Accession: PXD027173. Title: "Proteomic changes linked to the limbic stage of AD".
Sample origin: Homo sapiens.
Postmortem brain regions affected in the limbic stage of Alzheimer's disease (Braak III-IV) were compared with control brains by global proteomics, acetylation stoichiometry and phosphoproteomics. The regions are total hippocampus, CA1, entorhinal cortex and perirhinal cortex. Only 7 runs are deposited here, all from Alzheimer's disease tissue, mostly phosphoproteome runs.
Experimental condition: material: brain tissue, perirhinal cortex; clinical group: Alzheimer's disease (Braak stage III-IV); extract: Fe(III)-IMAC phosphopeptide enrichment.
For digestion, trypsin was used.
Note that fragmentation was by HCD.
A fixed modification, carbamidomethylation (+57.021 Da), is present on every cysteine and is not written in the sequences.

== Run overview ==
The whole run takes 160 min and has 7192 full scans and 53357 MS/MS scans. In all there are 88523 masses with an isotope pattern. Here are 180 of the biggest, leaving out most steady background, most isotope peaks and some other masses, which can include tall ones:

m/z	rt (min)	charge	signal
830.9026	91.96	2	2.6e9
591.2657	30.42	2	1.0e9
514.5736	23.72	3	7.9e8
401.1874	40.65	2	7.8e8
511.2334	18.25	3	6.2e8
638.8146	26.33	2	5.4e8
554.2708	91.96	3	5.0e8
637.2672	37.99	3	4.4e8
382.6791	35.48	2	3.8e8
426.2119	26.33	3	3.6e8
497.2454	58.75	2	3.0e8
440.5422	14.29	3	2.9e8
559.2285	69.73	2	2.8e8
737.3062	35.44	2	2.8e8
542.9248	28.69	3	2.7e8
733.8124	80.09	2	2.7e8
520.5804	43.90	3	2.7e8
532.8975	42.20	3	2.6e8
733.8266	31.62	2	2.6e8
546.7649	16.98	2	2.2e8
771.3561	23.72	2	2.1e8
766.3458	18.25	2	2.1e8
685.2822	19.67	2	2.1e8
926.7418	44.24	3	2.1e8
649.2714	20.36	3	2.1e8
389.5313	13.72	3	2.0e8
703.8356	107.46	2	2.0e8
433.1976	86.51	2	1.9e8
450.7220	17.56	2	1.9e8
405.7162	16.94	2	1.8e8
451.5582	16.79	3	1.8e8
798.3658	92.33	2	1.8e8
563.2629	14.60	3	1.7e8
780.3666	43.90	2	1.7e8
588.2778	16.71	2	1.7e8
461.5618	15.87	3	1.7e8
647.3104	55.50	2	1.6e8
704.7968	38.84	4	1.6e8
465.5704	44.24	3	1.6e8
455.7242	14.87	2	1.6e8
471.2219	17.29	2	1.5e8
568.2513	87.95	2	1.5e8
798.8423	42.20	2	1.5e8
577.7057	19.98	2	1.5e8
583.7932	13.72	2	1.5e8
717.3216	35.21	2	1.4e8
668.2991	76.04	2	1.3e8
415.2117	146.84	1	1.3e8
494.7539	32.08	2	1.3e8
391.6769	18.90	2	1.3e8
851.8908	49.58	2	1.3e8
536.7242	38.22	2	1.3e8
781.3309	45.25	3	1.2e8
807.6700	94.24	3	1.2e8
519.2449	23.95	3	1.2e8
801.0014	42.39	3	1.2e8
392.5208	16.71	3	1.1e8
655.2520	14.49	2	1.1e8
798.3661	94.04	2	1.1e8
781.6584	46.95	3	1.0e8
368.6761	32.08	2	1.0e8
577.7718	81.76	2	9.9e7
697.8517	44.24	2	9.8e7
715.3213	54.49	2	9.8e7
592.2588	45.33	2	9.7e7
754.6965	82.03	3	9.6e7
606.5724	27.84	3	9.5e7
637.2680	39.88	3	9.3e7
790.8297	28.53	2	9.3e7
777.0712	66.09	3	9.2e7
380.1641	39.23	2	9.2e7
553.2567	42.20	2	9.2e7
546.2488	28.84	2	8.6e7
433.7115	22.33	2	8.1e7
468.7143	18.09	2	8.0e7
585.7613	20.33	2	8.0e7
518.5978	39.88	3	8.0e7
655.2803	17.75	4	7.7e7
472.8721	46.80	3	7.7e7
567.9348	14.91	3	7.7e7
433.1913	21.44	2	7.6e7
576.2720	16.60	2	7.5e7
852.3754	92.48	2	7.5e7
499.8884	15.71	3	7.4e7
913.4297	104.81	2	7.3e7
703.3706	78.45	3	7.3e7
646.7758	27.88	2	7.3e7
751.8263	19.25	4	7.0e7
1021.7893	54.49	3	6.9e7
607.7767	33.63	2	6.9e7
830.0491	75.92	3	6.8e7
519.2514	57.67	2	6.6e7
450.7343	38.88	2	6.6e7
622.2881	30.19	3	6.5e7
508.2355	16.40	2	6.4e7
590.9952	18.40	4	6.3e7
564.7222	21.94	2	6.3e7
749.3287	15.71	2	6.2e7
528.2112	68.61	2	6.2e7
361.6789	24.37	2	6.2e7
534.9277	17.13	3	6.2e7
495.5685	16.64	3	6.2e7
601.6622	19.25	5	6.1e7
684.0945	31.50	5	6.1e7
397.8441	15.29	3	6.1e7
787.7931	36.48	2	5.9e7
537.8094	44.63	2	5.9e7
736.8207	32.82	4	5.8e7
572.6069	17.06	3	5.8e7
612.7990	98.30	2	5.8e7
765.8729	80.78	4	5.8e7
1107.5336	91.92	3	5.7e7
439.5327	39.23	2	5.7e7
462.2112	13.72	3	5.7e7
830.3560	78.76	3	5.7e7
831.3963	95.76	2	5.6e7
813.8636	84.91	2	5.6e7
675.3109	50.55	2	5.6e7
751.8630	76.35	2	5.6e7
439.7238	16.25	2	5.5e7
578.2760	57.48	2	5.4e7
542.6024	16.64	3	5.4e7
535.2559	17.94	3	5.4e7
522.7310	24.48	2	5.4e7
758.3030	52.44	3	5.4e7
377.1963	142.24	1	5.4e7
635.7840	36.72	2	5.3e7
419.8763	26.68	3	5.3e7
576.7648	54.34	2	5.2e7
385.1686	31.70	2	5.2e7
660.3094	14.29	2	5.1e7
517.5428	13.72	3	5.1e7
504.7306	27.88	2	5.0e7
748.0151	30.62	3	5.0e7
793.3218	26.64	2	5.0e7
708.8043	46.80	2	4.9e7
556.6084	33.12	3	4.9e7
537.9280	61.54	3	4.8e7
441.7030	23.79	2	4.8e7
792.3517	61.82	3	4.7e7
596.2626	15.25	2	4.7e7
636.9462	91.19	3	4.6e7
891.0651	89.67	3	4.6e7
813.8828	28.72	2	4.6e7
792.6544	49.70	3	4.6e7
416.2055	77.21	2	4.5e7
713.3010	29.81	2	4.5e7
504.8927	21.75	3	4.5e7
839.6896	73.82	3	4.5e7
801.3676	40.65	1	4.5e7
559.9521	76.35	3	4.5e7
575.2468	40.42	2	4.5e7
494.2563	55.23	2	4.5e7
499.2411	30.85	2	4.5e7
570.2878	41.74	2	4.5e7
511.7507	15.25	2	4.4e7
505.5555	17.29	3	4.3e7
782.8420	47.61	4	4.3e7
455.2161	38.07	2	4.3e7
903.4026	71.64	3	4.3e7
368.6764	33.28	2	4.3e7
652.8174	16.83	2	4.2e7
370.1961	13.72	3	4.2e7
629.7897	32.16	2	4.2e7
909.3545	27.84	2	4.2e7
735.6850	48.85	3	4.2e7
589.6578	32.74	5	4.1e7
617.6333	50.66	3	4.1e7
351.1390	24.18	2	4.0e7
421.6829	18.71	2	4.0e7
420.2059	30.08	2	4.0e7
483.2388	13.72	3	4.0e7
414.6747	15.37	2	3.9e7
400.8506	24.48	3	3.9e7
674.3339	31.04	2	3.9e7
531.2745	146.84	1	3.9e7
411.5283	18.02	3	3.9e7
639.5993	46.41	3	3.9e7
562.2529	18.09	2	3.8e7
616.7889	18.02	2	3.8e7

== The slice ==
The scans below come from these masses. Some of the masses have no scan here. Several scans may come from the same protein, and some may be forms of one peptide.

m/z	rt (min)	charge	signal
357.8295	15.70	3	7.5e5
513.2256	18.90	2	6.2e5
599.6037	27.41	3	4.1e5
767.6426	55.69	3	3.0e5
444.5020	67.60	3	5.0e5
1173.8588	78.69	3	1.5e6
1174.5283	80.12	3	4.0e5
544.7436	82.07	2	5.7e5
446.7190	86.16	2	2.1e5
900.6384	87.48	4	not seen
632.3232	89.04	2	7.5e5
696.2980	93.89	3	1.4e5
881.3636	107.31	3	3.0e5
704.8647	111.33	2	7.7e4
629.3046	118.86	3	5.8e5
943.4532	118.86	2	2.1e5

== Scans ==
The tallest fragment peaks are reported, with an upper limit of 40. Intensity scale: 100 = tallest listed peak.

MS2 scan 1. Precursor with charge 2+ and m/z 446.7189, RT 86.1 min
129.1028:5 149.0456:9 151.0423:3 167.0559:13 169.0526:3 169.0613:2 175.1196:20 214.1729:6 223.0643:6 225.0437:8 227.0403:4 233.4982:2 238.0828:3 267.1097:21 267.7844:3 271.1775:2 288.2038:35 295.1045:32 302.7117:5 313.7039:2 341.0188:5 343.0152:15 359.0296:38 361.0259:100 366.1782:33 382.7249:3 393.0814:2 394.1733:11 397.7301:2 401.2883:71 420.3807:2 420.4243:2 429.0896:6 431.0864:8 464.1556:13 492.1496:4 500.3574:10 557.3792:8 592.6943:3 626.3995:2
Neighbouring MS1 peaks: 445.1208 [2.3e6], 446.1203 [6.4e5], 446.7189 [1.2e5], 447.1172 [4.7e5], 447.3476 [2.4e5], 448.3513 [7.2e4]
Assignments:
  175.1196 y1 +R
  288.2038 y2 +L
  401.2883 y3 +I
  500.3574 y4 +V
  557.3792 y5 +G
  169.0613 b2 +(pyro)-QG
  393.0814 b4 +S(ph)G
  492.1496 b5 +V
  271.1775 y2-NH3
  626.3995 y6-H3PO4
  313.7039 y6-H3PO4²⁺
  238.0828 b3-H3PO4
  295.1045 b4-H3PO4
  394.1733 b5-H3PO4
  464.1556 a5
  397.7301 precursor-H3PO4²⁺
Sequences that fit:
1. (pyro)-QGS(ph)GVILR: 99%
Protein: Adapter molecule crk (CRK, P46108)

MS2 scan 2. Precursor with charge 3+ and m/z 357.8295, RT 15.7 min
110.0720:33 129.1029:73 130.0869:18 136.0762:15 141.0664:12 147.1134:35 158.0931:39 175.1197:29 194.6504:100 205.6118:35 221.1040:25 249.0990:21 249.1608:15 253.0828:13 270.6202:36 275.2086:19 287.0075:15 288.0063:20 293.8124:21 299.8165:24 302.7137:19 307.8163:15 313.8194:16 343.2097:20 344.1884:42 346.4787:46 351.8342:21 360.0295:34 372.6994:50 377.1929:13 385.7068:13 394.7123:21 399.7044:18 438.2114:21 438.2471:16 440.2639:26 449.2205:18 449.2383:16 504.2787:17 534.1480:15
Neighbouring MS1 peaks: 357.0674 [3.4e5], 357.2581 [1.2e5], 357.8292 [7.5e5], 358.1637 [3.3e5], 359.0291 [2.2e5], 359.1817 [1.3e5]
Assignments:
  147.1134 y1 +K
  275.2086 y2 +K
  194.6504 y3²⁺ +I
  129.1029 y1-H2O
  130.0869 y1-NH3
  344.1884 y6-H3PO4²⁺
  394.7123 y7-H3PO4²⁺
  158.0931 a2
Sequences that fit:
1. NATS(ph)DDIKK: 95%
Protein: DnaJ homolog subfamily C member 5 (DNAJC5, Q9H3Z4)

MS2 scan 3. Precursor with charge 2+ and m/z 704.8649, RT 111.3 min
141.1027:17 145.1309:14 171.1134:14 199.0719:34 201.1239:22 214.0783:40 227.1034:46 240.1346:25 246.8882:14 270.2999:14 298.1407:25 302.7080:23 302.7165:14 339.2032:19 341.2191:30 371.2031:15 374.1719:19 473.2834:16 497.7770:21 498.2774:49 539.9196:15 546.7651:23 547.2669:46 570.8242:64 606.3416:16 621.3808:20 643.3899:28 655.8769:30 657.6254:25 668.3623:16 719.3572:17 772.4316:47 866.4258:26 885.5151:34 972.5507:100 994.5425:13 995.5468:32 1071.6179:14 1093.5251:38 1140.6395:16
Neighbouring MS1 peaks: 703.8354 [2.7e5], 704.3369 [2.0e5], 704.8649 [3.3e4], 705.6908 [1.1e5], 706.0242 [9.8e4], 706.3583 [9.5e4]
Assignments:
  473.2834 y4
  643.3899 y6 +GL
  772.4316 y7 +E
  885.5151 y8 +L
  972.5507 y9 +S
  1071.6179 y10 +V
  171.1134 b2 +VA
  1140.6395 y11-H3PO4
  570.8242 y11-H3PO4²⁺
  606.3416 y12-H3PO4²⁺
  240.1346 b3-H3PO4
  339.2032 b4-H3PO4
  668.3623 b7-H3PO4
  655.8769 precursor-H3PO4²⁺
  201.1239 SL internal
  341.2191 LNL internal
Sequences that fit:
1. VAS(ph)VSLEGLNLAR: 99%
Protein: Liprin-alpha-2 (PPFIA2, O75334)

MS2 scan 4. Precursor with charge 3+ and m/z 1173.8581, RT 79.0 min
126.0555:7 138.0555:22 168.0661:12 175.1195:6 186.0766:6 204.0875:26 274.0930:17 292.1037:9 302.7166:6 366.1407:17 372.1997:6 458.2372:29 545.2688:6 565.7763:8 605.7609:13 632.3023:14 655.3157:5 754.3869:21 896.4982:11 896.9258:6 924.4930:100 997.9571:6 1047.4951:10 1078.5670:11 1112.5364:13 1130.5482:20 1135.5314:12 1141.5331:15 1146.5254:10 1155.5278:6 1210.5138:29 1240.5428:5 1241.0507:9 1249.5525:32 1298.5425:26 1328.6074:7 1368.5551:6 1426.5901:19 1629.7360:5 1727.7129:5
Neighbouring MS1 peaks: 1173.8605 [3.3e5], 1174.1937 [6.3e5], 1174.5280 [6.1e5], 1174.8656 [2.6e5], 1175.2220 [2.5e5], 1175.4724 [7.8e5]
Assignments:
  175.1195 y1 +R
  458.2372 y4 +PGE
  545.2688 y5 +S
  632.3023 y6 +S
  1210.5138 y12
  605.7609 y12²⁺
  1426.5901 y14 +SE
  1727.7129 y17 +SDV
  1298.5425 y27²⁺
  372.1997 b4
  655.3157 b7 +PDA
  754.3869 b8 +V
  924.4930 b10 +GL
  1078.5670 b12 +PG
  896.9258 b20²⁺
  997.9571 b22²⁺ +SD
  1047.4951 b23²⁺ +V
  1155.5278 b25²⁺ +SE
  1112.5364 y12-H3PO4
  1328.6074 y14-H3PO4
  1629.7360 y17-H3PO4
  1249.5525 y27-H3PO4²⁺
  1146.5254 b25-H2O²⁺
  896.4982 a10
Sequences that fit:
1. SAGRPDAVGLPGPGGSEDTASDVSEPSGS(ph)AVSSPGER: 60%
2. SAGRPDAVGLPGPGGSEDTASDVSEPS(ph)GSAVSSPGER: 25%
3. something else: 15%
Protein: Isoform LCRMP-1 of Dihydropyrimidinase-related protein 1 (CRMP1, Q14194-2)

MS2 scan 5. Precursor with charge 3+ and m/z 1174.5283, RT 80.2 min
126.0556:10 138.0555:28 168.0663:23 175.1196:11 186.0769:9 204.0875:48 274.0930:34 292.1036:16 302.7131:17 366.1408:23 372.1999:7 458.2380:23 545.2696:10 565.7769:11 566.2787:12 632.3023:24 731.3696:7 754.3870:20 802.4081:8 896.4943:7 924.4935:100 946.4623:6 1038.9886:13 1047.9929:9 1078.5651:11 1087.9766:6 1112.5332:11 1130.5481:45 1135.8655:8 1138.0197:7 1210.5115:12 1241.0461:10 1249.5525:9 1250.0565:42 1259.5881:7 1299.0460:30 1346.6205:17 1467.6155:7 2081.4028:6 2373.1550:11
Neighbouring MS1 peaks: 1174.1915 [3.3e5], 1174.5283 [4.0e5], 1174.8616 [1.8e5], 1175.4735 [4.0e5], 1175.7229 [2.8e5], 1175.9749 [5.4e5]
Assignments:
  175.1196 y1 +R
  458.2380 y4 +PGE
  545.2696 y5 +S
  632.3023 y6 +S
  731.3696 y7 +V
  802.4081 y8 +A
  946.4623 y10 +GS
  1130.5481 y12 +PS
  565.7769 y12²⁺
  1259.5881 y13 +E
  1346.6205 y14 +S
  372.1999 b4
  754.3870 b8
  924.4935 b10 +GL
  1078.5651 b12 +PG
  1112.5332 y12-H2O
  1249.5525 y27-H3PO4²⁺
  896.4943 a10
  566.2787 y12²⁺+i
  1250.0565 y27-H3PO4²⁺+i
Sequences that fit:
1. SAGRPDAVGLPGPGGSEDTAS(ph)DVSEPSGSAVSSPGER via the M+2 peak: 35%
2. SAGRPDAVGLPGPGGS(ph)EDTASDVSEPSGSAVSSPGER via the M+2 peak: 30%
3. SAGRPDAVGLPGPGGSEDT(ph)ASDVSEPSGSAVSSPGER via the M+2 peak: 20%
Protein: Isoform LCRMP-1 of Dihydropyrimidinase-related protein 1 (CRMP1, Q14194-2)

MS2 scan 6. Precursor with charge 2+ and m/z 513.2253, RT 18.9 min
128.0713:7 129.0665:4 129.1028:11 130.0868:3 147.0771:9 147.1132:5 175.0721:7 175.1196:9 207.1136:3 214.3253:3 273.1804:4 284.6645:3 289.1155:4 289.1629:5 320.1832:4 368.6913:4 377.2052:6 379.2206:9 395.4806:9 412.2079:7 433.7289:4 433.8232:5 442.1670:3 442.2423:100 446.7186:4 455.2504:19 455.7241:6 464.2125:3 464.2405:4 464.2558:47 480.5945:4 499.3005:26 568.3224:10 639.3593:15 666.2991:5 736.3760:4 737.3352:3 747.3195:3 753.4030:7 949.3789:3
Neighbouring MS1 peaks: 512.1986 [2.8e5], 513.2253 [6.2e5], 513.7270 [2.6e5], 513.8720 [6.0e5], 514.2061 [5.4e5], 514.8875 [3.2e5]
Assignments:
  175.1196 y1 +R
  289.1629 y2 +N
  499.3005 y4 +PI
  666.2991 y5 +S(ph)
  737.3352 y6 +A
  175.0721 b2 +SS
  289.1155 b3 +N
  568.3224 y5-H3PO4
  284.6645 y5-H3PO4²⁺
  639.3593 y6-H3PO4
  320.1832 y6-H3PO4²⁺
  753.4030 y7-H3PO4
  377.2052 y7-H3PO4²⁺
  147.0771 a2
  464.2405 precursor-H3PO4²⁺
Sequences that fit:
1. SSNAS(ph)PINR: 99%
Protein: SAFB-like transcription modulator (SLTM, Q9NWH9)

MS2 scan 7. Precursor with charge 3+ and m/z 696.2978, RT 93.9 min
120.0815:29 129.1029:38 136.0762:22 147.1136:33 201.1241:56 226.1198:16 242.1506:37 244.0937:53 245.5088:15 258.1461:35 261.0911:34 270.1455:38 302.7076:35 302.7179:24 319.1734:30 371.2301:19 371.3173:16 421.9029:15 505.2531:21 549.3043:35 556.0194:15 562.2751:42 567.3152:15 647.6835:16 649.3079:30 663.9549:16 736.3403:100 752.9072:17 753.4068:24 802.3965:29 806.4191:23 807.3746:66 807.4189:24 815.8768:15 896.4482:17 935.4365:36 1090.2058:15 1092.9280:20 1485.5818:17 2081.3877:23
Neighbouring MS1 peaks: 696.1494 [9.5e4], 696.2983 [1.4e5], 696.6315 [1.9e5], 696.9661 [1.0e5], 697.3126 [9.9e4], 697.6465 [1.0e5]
Assignments:
  319.1734 y3 +GSR
  505.2531 y4 +W
  562.2751 y5 +G
  649.3079 y6 +S
  736.3403 y7 +S
  807.3746 y8 +A
  935.4365 y9 +Q
  270.1455 b3-H3PO4
  567.3152 b6-H3PO4
Sequences that fit:
1. S(ph)SLPSLDDQEQASSGWGSR: 45%
2. SS(ph)LPSLDDQEQASSGWGSR: 35%
3. SSLPS(ph)LDDQEQASSGWGSR: 15%
Protein: Partitioning defective 6 homolog alpha (PARD6A, Q9NPB6)

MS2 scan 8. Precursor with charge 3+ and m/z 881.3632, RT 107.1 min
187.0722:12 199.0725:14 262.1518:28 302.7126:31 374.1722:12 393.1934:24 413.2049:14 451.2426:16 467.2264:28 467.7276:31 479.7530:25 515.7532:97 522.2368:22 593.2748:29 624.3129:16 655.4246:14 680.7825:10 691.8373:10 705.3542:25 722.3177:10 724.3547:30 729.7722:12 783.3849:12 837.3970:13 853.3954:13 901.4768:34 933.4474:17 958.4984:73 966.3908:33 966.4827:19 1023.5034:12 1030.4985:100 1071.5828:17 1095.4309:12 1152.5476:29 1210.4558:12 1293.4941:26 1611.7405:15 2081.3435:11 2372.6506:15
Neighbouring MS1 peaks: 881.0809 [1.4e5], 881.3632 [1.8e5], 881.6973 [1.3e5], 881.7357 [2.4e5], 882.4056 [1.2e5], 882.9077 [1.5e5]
Assignments:
  262.1518 y2 +SR
  393.1934 y3 +M
  522.2368 y4 +E
  593.2748 y5 +A
  722.3177 y6 +E
  966.3908 y8 +DE
  1095.4309 y9 +E
  1210.4558 y10 +D
  413.2049 b4
  724.3547 b7 +PDV
  966.4827 b9 +LE
  1023.5034 b10 +G
  1152.5476 b11 +E
  1293.4941 y11-H3PO4
Sequences that fit:
1. LPSDPDVLEGEVT(ph)DEDEEAEMSR: 99%
Protein: Inactive phospholipase C-like protein 1 (PLCL1, Q15111)

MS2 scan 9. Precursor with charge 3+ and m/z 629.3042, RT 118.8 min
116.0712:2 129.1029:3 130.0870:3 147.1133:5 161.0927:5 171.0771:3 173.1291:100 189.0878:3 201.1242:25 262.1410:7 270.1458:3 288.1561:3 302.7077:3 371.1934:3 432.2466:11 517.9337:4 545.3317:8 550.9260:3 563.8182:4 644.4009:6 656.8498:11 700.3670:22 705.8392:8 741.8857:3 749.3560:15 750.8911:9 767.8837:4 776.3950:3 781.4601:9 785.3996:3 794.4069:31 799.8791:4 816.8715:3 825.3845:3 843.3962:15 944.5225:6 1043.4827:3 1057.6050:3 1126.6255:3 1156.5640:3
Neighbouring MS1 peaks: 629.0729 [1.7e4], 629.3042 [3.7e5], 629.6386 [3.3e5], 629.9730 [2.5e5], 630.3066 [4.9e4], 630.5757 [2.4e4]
Assignments:
  147.1133 y1 +K
  262.1410 y2 +D
  432.2466 y4 +GL
  545.3317 y5 +L
  644.4009 y6 +V
  781.4601 y7 +H
  944.5225 y8 +Y
  1057.6050 y9 +L
  705.8392 y12²⁺ +GES(ph)
  749.3560 y13²⁺ +S
  799.8791 y14²⁺ +T
  843.3962 y15²⁺ +S
  201.1242 b2 +SL
  288.1561 b3 +S
  129.1029 y1-H2O
  130.0870 y1-NH3
  1126.6255 y10-H3PO4
  563.8182 y10-H3PO4²⁺
  656.8498 y12-H3PO4²⁺
  700.3670 y13-H3PO4²⁺
  750.8911 y14-H3PO4²⁺
  794.4069 y15-H3PO4²⁺
  270.1458 b3-H2O
  371.1934 b4-H2O
  173.1291 a2
  161.0927 ST-CO internal
  171.0771 ST-H2O internal
  189.0878 ST internal
Sequences that fit:
1. SLSTSGES(ph)LYHVLGLDK: 99%
Protein: DnaJ homolog subfamily C member 5 (DNAJC5, Q9H3Z4)

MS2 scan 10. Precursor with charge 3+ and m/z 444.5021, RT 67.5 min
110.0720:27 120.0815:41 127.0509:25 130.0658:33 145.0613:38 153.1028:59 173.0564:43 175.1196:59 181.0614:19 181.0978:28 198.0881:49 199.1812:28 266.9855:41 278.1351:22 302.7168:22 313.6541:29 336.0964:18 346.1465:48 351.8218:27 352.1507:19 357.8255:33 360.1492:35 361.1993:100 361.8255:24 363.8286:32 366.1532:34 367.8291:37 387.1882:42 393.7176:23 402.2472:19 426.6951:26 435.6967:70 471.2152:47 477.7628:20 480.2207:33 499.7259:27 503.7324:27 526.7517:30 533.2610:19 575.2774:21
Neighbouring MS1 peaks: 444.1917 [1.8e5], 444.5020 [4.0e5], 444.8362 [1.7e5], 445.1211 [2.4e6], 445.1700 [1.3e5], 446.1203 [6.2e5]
Assignments: no ion series assigned
Sequences that fit: no confident match

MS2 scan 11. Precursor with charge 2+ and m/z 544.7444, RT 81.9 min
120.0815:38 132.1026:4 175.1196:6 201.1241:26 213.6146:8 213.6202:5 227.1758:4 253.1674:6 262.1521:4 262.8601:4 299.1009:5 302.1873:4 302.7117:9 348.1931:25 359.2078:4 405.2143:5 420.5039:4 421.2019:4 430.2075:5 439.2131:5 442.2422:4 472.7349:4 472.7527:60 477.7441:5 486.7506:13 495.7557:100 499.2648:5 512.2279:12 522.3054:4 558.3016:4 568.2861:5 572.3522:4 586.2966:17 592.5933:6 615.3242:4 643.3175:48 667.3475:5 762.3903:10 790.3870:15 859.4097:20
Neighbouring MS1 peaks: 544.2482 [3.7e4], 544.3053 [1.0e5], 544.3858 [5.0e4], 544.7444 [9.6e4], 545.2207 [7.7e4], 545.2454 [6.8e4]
Assignments:
  132.1026 y1 +L
  299.1009 y2 +S(ph)
  442.2422 b4
  499.2648 b5 +G
  586.2966 b6 +S
  643.3175 b7 +G
  790.3870 b8 +F
  201.1241 y2-H3PO4
  348.1931 y3-H3PO4
  405.2143 y4-H3PO4
  439.2131 y9-H3PO4²⁺
  253.1674 b2-NH3
  568.2861 b6-H2O
  859.4097 b9-H3PO4
  430.2075 b9-H3PO4²⁺
  558.3016 a6
  615.3242 a7
  762.3903 a8
  495.7557 precursor-H3PO4²⁺
  120.0815 imm. F
Sequences that fit:
1. IRGDGSGFS(ph)L: 99%
Protein: Partitioning defective 6 homolog alpha (PARD6A, Q9NPB6)

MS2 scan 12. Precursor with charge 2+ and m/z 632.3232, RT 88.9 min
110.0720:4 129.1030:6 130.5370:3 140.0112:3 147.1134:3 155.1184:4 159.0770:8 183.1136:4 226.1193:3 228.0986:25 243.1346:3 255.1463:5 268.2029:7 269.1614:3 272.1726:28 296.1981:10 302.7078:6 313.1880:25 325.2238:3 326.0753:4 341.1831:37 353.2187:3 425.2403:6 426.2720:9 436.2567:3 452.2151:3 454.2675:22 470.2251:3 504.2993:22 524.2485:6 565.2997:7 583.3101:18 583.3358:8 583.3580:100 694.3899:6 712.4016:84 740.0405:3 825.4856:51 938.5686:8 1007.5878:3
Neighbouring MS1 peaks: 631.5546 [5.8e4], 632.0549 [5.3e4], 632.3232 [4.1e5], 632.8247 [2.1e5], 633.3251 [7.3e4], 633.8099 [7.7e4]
Assignments:
  272.1726 y2 +PR
  583.3580 y5 +PTI
  712.4016 y6 +E
  825.4856 y7 +I
  938.5686 y8 +L
  159.0770 b2 +TG
  326.0753 b3 +S(ph)
  255.1463 y2-NH3
  694.3899 y6-H2O
  1007.5878 y9-H3PO4
  504.2993 y9-H3PO4²⁺
  228.0986 b3-H3PO4
  341.1831 b4-H3PO4
  454.2675 b5-H3PO4
  583.3101 b6-H3PO4
  583.3358 precursor-H3PO4²⁺
  243.1346 IE internal
Sequences that fit:
1. TGS(ph)LIEPTIPR: 99%
Protein: Liprin-alpha-2 (PPFIA2, O75334)

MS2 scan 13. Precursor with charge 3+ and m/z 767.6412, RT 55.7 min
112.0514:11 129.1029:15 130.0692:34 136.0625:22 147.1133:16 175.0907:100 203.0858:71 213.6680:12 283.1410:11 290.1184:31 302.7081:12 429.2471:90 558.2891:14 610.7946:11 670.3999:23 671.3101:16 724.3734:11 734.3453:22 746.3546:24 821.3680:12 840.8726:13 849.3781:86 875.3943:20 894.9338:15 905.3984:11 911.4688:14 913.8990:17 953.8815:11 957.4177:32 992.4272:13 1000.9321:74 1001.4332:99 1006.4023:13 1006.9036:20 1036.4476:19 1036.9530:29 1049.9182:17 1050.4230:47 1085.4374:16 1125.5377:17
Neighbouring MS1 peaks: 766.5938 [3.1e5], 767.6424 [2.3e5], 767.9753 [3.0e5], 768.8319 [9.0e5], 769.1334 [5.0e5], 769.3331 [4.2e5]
Assignments:
  147.1133 y1 +K
  429.2471 y4 +PGQ
  558.2891 y5 +E
  746.3546 y7 +GM
  875.3943 y8 +E
  1125.5377 y10 +HL
  671.3101 y12²⁺ +SE
  1006.4023 y18²⁺
  1049.9182 y19²⁺ +S
  1085.4374 y20²⁺ +A
  203.0858 b2 +MA
  290.1184 b3 +S
  129.1029 y1-H2O
  849.3781 y16-H3PO4²⁺
  913.8990 y17-H3PO4²⁺
  953.8815 y17-H2O²⁺
  957.4177 y18-H3PO4²⁺
  1000.9321 y19-H3PO4²⁺
  1036.4476 y20-H3PO4²⁺
  175.0907 a2
  283.1410 PGQ internal
  1001.4332 y19-H3PO4²⁺+i
  1006.9036 y18²⁺+i
  1036.9530 y20-H3PO4²⁺+i
Sequences that fit:
1. MASSEGS(ph)TESEHLEGMEPGQK: 70%
2. MASSEGST(ph)ESEHLEGMEPGQK: 25%
Protein: Liprin-alpha-2 (PPFIA2, O75334)

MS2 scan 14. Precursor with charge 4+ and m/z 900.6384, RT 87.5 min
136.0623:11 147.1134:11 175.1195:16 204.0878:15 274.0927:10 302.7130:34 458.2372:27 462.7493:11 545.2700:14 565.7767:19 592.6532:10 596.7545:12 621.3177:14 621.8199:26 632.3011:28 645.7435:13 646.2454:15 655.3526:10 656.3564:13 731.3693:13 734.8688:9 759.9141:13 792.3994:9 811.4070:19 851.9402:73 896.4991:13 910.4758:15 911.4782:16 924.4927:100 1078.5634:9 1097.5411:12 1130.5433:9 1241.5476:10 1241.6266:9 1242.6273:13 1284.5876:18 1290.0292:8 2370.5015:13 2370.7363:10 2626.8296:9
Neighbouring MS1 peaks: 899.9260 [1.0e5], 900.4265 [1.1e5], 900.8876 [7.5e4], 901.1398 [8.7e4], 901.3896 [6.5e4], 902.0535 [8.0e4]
Assignments:
  175.1195 y1 +R
  458.2372 y4 +PGE
  545.2700 y5 +S
  632.3011 y6 +S
  731.3693 y7 +V
  1130.5433 y12
  565.7767 y12²⁺
  811.4070 b9
  924.4927 b10 +L
  462.7493 b10²⁺
  1078.5634 b12 +PG
  896.4991 a10
Sequences that fit:
1. SAGRPDAVGLPGPGGS(ph)EDTASDVS(ph)EPSGSAVSSPGER: 20%
2. SAGRPDAVGLPGPGGSEDTAS(ph)DVS(ph)EPSGSAVSSPGER: 15%
3. SAGRPDAVGLPGPGGS(ph)EDTAS(ph)DVSEPSGSAVSSPGER: 15%
4. SAGRPDAVGLPGPGGSEDTASDVSEPS(ph)GS(ph)AVSSPGER: 10%
5. something else: 40%
Protein: Isoform LCRMP-1 of Dihydropyrimidinase-related protein 1 (CRMP1, Q14194-2), if the peptide is right

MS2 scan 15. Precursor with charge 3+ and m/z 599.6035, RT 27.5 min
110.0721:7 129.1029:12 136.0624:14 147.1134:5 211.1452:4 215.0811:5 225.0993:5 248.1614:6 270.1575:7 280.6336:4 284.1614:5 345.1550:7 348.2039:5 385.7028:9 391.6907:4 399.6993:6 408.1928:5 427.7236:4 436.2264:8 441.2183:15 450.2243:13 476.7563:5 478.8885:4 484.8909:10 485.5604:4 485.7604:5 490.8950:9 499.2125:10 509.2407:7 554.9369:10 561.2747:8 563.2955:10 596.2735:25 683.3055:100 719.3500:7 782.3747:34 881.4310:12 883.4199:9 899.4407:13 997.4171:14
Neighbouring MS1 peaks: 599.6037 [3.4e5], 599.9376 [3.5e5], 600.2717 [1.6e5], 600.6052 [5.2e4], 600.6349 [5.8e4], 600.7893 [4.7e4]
Assignments:
  147.1134 y1 +K
  248.1614 y2 +T
  408.1928 y3 +C
  509.2407 y4 +T
  596.2735 y5 +S
  683.3055 y6 +S
  782.3747 y7 +V
  391.6907 y7²⁺
  883.4199 y8 +T
  211.1452 b2 +LP
  348.2039 b3 +H
  563.2955 b5 +SQ
  129.1029 y1-H2O
  719.3500 b7-H3PO4
  997.4171 b9-H2O
  499.2125 b9-H2O²⁺
  225.0993 HS internal
  110.0721 imm. H
Sequences that fit:
1. LPHSQSS(ph)PTVSSTCTK: 75%
2. LPHSQS(ph)SPTVSSTCTK: 20%
Protein: Dixin (DIXDC1, Q155Q3)

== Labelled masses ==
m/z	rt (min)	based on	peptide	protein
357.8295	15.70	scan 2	NATS(ph)DDIKK	DNAJC5
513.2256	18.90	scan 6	SSNAS(ph)PINR	SLTM
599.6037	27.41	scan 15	LPHSQSS(ph)PTVSSTCTK (site uncertain)	DIXDC1
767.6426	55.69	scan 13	MASSEGS(ph)TESEHLEGMEPGQK (site uncertain)	PPFIA2
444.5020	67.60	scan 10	unlabelled	-
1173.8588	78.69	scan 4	SAGRPDAVGLPGPGGSEDTASDVSEPSGS(ph)AVSSPGER (site uncertain)	CRMP1
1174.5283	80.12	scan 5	SAGRPDAVGLPGPGGSEDTAS(ph)DVSEPSGSAVSSPGER via the M+2 peak (site uncertain)	CRMP1
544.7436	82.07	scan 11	IRGDGSGFS(ph)L	PARD6A
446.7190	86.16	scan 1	(pyro)-QGS(ph)GVILR	CRK
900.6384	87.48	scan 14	SAGRPDAVGLPGPGGS(ph)EDTASDVS(ph)EPSGSAVSSPGER (only a guess)	CRMP1, if the peptide is right
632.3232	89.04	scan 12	TGS(ph)LIEPTIPR	PPFIA2
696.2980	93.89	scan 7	S(ph)SLPSLDDQEQASSGWGSR (site uncertain)	PARD6A
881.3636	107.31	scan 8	LPSDPDVLEGEVT(ph)DEDEEAEMSR	PLCL1
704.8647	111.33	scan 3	VAS(ph)VSLEGLNLAR	PPFIA2
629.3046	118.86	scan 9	SLSTSGES(ph)LYHVLGLDK	DNAJC5
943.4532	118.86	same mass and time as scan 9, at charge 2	SLSTSGES(ph)LYHVLGLDK	DNAJC5

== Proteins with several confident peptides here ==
- Scans 2 and 9: 2 peptides of DnaJ homolog subfamily C member 5 (DNAJC5, Q9H3Z4). These scans cover residues 8-33 of its 198 residues.
- Scans 3, 12 and 13: 3 peptides of Liprin-alpha-2 (PPFIA2, O75334). These scans cover residues 230-250, 536-546 and 685-697 of its 1257 residues.
- Scans 7 and 11: 2 peptides of Partitioning defective 6 homolog alpha (PARD6A, Q9NPB6). These scans cover residues 318-346 of its 346 residues.